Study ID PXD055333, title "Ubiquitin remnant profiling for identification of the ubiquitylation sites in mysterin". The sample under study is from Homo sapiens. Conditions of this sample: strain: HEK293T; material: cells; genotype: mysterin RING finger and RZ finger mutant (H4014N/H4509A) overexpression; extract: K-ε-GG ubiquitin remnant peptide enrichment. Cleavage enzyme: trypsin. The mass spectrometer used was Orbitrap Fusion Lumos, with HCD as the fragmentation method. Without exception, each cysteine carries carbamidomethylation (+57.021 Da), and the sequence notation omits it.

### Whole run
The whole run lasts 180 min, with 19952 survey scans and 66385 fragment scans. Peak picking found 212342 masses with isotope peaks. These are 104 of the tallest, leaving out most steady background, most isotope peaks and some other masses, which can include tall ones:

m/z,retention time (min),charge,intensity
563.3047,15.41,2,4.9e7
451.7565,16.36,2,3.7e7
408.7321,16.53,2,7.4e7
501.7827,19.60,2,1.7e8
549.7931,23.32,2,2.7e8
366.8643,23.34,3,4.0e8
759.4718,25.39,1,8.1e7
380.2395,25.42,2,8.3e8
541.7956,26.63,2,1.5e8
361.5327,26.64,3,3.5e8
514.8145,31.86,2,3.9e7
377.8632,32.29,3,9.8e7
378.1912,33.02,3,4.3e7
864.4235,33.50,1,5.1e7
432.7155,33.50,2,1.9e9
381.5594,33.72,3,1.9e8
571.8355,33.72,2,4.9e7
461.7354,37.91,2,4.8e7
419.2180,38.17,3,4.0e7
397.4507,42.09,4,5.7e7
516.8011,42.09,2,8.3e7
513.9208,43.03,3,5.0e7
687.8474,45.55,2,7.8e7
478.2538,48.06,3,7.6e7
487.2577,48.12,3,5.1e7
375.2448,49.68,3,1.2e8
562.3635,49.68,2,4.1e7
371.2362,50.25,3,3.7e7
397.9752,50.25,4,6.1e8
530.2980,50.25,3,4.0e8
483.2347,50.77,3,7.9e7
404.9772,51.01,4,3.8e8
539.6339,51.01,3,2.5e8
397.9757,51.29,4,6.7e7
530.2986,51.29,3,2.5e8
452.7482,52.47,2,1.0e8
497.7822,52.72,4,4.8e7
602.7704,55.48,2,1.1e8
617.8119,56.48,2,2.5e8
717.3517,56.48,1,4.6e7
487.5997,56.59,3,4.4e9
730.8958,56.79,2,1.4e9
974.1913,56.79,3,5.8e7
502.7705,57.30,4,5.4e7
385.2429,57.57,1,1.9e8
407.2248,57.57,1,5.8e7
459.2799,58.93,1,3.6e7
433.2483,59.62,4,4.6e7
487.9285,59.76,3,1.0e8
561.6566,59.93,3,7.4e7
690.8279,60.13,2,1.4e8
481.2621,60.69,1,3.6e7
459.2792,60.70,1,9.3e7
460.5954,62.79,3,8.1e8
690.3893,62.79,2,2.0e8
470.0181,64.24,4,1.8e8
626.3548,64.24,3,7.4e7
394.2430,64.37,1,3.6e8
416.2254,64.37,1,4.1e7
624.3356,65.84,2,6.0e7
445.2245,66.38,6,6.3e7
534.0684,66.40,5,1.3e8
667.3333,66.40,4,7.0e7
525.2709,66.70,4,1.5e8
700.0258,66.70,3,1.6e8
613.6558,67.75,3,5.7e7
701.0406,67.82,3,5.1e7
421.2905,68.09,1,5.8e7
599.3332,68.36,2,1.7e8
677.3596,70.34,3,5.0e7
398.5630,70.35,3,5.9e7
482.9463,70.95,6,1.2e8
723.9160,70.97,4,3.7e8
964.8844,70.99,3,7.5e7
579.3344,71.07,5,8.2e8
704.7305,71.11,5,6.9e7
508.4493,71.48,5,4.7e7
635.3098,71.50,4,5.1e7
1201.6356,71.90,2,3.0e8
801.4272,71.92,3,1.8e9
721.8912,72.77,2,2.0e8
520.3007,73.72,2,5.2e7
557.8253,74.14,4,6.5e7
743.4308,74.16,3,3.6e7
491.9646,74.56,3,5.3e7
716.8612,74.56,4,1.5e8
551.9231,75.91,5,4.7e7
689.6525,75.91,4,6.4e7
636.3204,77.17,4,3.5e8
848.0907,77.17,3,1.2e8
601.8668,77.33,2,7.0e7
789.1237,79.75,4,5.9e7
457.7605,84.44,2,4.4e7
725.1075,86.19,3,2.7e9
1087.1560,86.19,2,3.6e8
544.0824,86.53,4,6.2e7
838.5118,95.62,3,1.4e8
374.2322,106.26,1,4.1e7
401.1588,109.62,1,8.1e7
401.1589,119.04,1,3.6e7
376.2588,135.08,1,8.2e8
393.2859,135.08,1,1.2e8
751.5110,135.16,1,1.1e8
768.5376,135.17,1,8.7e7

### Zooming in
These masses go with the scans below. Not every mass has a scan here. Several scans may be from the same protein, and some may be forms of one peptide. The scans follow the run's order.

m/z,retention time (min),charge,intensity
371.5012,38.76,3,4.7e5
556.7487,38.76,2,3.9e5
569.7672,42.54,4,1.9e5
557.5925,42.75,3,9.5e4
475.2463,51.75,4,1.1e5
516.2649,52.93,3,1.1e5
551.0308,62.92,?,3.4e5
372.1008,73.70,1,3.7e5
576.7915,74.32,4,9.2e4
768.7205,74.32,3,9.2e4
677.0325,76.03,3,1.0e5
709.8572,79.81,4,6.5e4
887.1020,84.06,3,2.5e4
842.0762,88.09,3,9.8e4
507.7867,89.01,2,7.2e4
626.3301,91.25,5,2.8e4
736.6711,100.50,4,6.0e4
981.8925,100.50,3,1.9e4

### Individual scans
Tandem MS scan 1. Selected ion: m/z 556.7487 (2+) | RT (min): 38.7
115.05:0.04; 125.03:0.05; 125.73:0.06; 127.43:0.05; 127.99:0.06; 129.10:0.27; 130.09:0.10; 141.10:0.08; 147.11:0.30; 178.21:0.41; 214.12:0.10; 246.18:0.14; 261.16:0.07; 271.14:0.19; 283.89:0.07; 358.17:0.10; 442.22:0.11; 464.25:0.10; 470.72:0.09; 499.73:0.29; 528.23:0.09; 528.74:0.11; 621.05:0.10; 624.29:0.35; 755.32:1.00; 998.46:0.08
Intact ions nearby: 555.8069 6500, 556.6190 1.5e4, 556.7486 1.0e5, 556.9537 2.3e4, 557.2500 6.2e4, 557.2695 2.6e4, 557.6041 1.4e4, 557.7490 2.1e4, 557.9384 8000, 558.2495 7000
Explained peaks:
147.11: y_1+
246.18: y_2+
464.25: y_4+
624.29: y_5+
755.32: y_6+
358.17: b_2+
129.10: y_1-H2O+
130.09: y_1-NH3+
Possible peptides:
1) DK(+114.04)MCSMVK, 0.99

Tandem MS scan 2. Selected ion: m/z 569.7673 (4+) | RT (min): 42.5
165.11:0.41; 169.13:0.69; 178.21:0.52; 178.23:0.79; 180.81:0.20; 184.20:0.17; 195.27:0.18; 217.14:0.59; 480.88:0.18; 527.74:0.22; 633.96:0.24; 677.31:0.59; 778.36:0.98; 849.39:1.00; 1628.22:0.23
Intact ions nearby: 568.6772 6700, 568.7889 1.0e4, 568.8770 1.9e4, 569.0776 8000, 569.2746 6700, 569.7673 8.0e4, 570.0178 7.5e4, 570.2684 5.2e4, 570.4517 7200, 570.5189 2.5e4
Explained peaks:
677.31: y_7+
778.36: y_8+
849.39: y_9+
217.14: a_2+
Possible peptides:
1) LMELHGEGSSSGK(+114.04)ATGDETGAK, 0.60

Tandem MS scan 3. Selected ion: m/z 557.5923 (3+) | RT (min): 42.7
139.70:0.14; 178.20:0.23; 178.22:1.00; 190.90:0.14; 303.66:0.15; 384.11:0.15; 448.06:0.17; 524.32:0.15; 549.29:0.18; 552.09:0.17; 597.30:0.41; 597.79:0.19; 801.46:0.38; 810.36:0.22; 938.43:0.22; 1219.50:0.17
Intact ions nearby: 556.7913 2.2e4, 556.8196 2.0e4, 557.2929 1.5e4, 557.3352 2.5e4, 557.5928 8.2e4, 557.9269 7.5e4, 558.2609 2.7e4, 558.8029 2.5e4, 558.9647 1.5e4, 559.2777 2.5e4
Explained peaks:
549.29: y_3+
810.36: y_5+
938.43: y_6+
Possible peptides:
1) FGIQEGTQCTK(+114.04)CK, 0.75
2) FGIQEGTQCTKCK(+114.04), 0.10
The fragments leave the site open.

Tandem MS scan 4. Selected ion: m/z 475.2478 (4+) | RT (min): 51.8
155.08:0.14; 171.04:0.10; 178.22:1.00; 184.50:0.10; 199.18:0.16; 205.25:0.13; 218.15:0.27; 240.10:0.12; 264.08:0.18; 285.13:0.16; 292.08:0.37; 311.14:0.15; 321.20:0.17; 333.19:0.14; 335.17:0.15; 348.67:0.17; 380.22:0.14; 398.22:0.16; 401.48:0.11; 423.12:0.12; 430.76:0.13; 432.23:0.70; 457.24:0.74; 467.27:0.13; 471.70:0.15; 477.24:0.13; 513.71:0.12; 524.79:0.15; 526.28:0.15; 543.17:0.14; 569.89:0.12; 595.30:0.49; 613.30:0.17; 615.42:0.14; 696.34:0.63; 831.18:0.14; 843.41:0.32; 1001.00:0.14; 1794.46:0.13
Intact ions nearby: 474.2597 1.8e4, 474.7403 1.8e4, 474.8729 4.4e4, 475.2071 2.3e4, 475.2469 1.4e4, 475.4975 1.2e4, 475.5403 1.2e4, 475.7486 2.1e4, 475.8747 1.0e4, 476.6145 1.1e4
Explained peaks:
333.19: y_3+
696.34: y_6+
348.67: y_6++
843.41: y_7+
285.13: b_2+
398.22: b_3+
526.28: b_4+
613.30: b_5+
595.30: b_5-H2O+
477.24: int. SK(+114.04)F
Possible peptides:
1) HFIQSLSK(+114.04)FPHESAR, 0.99

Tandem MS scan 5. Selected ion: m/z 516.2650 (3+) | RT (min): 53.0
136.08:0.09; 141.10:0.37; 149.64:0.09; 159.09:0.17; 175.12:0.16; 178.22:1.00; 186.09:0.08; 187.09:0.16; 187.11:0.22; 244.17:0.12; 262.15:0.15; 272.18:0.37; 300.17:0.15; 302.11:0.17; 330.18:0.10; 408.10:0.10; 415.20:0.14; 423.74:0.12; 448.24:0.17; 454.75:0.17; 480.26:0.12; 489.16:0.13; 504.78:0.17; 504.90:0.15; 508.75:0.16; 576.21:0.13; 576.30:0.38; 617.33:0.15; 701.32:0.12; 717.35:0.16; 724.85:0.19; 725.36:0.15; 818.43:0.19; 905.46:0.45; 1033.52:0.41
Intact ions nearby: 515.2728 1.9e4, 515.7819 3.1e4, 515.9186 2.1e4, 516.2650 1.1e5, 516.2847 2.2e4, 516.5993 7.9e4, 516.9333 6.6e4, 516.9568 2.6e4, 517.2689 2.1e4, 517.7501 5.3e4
Explained peaks:
175.12: y_1+
448.24: y_3+
576.30: y_4+
818.43: y_5+
905.46: y_6+
1033.52: y_7+
717.35: y_10++
300.17: b_2+
415.20: b_3+
508.75: y_7-NH3++
272.18: a_2+
302.11: int. WD
330.18: int. SK(+114.04)
159.09: W immonium
Possible peptides:
1) LWDVQSK(+114.04)QCIR, 0.99

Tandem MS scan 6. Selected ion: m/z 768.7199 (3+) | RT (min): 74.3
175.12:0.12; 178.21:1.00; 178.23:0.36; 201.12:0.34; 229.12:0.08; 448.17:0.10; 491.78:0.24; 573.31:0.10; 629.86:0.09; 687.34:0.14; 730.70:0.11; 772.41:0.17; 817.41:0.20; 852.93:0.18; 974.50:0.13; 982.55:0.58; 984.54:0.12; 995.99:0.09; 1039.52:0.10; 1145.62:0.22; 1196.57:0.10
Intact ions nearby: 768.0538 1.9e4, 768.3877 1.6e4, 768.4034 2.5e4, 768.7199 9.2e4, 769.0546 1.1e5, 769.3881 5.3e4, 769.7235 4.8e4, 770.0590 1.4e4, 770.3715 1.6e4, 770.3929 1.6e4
Explained peaks:
175.12: y_1+
772.41: y_6+
982.55: y_8+
491.78: y_8++
1145.62: y_9+
573.31: y_9++
817.41: y_13++
852.93: y_14++
229.12: b_2+
201.12: a_2+
Possible peptides:
1) DIEK(+114.04)ACQSIYPLHDVFVR, 0.90

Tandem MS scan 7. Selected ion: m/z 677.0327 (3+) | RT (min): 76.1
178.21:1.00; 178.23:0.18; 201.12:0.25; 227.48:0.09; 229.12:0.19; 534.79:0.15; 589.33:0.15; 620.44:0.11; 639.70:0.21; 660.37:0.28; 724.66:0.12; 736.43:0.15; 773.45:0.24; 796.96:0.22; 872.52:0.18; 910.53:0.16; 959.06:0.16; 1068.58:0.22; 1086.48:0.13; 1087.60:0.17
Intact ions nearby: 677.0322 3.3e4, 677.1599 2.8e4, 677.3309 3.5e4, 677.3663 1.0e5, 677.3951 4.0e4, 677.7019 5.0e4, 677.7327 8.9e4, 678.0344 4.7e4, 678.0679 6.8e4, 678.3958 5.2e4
Explained peaks:
589.33: y_4+
660.37: y_5+
773.45: y_6+
872.52: y_7+
1087.60: y_9+
229.12: b_2+
201.12: a_2+
Possible peptides:
1) VEEEIQTLSQVLAAK(+114.04)EK, 0.90

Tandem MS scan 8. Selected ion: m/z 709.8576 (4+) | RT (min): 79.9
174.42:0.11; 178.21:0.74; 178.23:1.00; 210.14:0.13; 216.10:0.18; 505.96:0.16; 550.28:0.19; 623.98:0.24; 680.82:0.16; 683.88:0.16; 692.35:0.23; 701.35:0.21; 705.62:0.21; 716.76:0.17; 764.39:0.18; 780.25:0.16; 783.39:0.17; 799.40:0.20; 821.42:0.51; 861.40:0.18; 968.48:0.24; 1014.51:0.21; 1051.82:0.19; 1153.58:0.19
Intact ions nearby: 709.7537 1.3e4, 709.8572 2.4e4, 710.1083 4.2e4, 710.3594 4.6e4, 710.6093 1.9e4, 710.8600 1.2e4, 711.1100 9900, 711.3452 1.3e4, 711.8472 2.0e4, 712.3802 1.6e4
Explained peaks:
550.28: y_4+
764.39: y_6+
821.42: y_7+
968.48: y_8+
1153.58: y_10+
680.82: y_12-NH3++
Possible peptides:
1) KTNVFNATFHIWHSGQFGTINNFR, 0.60

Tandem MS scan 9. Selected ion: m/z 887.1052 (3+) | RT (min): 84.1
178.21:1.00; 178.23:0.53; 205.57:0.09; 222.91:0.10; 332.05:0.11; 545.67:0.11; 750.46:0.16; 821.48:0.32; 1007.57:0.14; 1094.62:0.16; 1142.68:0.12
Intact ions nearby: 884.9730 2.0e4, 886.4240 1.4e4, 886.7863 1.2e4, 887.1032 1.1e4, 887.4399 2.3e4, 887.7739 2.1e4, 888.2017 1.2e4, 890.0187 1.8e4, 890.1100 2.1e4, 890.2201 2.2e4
Explained peaks:
750.46: y_6+
821.48: y_7+
1007.57: y_9+
1094.62: y_10+
Possible peptides:
1) SENLGQGDK(+114.04)PDYFSSVATVVYLR, 0.60

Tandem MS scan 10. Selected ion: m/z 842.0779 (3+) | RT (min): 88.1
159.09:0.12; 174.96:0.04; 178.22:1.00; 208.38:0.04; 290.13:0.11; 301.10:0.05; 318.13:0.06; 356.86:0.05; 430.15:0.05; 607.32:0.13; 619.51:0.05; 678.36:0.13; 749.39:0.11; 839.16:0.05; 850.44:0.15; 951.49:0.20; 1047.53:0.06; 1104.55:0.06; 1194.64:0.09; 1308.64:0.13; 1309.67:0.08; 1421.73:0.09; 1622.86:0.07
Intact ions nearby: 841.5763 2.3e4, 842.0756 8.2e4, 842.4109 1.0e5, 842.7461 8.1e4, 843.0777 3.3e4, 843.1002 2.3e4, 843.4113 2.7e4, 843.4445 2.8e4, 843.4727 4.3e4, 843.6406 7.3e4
Explained peaks:
607.32: y_5+
678.36: y_6+
749.39: y_7+
850.44: y_8+
951.49: y_9+
1308.64: y_11+
1421.73: y_12+
318.13: b_2+
290.13: a_2+
159.09: W immonium
Possible peptides:
1) WMEEQAQSLIDK(+114.04)TTAAFQQGK, 0.90

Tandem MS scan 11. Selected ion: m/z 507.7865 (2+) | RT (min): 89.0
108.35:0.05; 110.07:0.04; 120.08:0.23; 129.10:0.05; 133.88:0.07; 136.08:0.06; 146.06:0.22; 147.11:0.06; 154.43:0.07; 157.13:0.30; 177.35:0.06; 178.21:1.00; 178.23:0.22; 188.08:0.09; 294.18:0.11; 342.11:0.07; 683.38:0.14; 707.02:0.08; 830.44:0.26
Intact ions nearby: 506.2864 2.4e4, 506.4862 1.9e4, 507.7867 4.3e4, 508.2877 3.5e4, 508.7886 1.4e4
Explained peaks:
147.11: y_1+
294.18: y_2+
683.38: y_5+
830.44: y_6+
129.10: y_1-H2O+
157.13: a_2+
120.08: F immonium
Possible peptides:
1) AIFLFEFK, 0.90

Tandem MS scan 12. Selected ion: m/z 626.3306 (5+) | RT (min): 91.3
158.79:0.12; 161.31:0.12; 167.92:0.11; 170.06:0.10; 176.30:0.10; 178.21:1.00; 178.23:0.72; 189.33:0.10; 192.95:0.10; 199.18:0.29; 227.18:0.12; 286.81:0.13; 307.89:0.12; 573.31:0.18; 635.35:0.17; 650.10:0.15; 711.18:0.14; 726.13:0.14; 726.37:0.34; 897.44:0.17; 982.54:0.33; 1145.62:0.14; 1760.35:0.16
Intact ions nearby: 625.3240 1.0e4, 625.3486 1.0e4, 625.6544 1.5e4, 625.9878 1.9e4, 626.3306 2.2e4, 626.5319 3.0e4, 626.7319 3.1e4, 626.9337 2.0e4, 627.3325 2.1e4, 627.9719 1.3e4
Explained peaks:
635.35: y_5+
982.54: y_8+
1145.62: y_9+
573.31: y_9++
227.18: b_2+
199.18: a_2+
Possible peptides:
1) LIPDSIGK(+114.04)DIEKACQSIYPLHDVFVR, 0.30
2) LIPDSIGKDIEK(+114.04)ACQSIYPLHDVFVR, 0.30
The fragments leave the site open.

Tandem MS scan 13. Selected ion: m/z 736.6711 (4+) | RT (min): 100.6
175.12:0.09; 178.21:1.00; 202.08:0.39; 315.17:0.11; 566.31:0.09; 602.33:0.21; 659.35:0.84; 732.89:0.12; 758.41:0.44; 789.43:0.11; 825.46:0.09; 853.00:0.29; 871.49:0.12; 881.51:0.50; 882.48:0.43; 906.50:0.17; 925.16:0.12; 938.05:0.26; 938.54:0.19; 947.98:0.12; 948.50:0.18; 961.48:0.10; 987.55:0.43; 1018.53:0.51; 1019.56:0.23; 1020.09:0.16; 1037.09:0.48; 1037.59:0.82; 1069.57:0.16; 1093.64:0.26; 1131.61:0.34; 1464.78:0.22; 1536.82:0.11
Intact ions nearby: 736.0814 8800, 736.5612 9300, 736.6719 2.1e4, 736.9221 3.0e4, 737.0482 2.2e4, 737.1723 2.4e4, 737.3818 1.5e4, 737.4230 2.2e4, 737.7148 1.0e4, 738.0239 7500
Explained peaks:
175.12: y_1+
602.33: y_5+
659.35: y_6+
758.41: y_7+
871.49: y_8+
853.00: y_15++
881.51: y_16++
938.05: y_17++
906.50: b_8+
1069.57: b_9+
987.55: b_17++
1037.09: b_18++
1093.64: b_19++
1037.59: b_18++ iso1
Possible peptides:
1) KYGPVFTIYLGPWRPVVVLVGQEAVR, 0.90

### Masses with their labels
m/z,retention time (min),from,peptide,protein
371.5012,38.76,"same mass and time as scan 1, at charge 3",DK(+114.04)MCSMVK,RPS3A
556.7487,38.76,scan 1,DK(+114.04)MCSMVK,RPS3A
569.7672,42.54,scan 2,LMELHGEGSSSGK(+114.04)ATGDETGAK (uncertain),"RPS3A, if the peptide is right"
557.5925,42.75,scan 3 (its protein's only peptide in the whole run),FGIQEGTQCTK(+114.04)CK (site uncertain),COLEC12 (rests on one peptide)
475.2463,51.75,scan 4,HFIQSLSK(+114.04)FPHESAR,SKIC3
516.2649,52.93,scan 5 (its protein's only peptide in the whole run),LWDVQSK(+114.04)QCIR,WDR18 (rests on one peptide)
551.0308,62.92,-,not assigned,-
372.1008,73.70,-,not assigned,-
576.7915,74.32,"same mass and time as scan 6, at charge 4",DIEK(+114.04)ACQSIYPLHDVFVR,RPS3A
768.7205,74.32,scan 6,DIEK(+114.04)ACQSIYPLHDVFVR,RPS3A
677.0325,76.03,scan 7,VEEEIQTLSQVLAAK(+114.04)EK,TPD52
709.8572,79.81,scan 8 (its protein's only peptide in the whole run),KTNVFNATFHIWHSGQFGTINNFR (uncertain),"BECN1, if the peptide is right (rests on one peptide)"
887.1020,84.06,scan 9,SENLGQGDK(+114.04)PDYFSSVATVVYLR (uncertain),"RPA1, if the peptide is right"
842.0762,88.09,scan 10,WMEEQAQSLIDK(+114.04)TTAAFQQGK,SNRPC
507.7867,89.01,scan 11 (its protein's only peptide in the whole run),AIFLFEFK,SETMAR (rests on one peptide)
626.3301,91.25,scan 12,LIPDSIGK(+114.04)DIEKACQSIYPLHDVFVR (only a guess),"RPS3A, if the peptide is right"
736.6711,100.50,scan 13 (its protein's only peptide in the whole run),KYGPVFTIYLGPWRPVVVLVGQEAVR,CYP2S1 (rests on one peptide)
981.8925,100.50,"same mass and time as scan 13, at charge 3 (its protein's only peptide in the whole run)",KYGPVFTIYLGPWRPVVVLVGQEAVR,CYP2S1 (rests on one peptide)

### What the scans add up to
- Scans 1 and 6: 2 peptides of Small ribosomal subunit protein eS1 (RPS3A, P61247). These scans cover residues 108-115 and 196-213 of its 264 residues. Scans 2 and 12 may belong here too.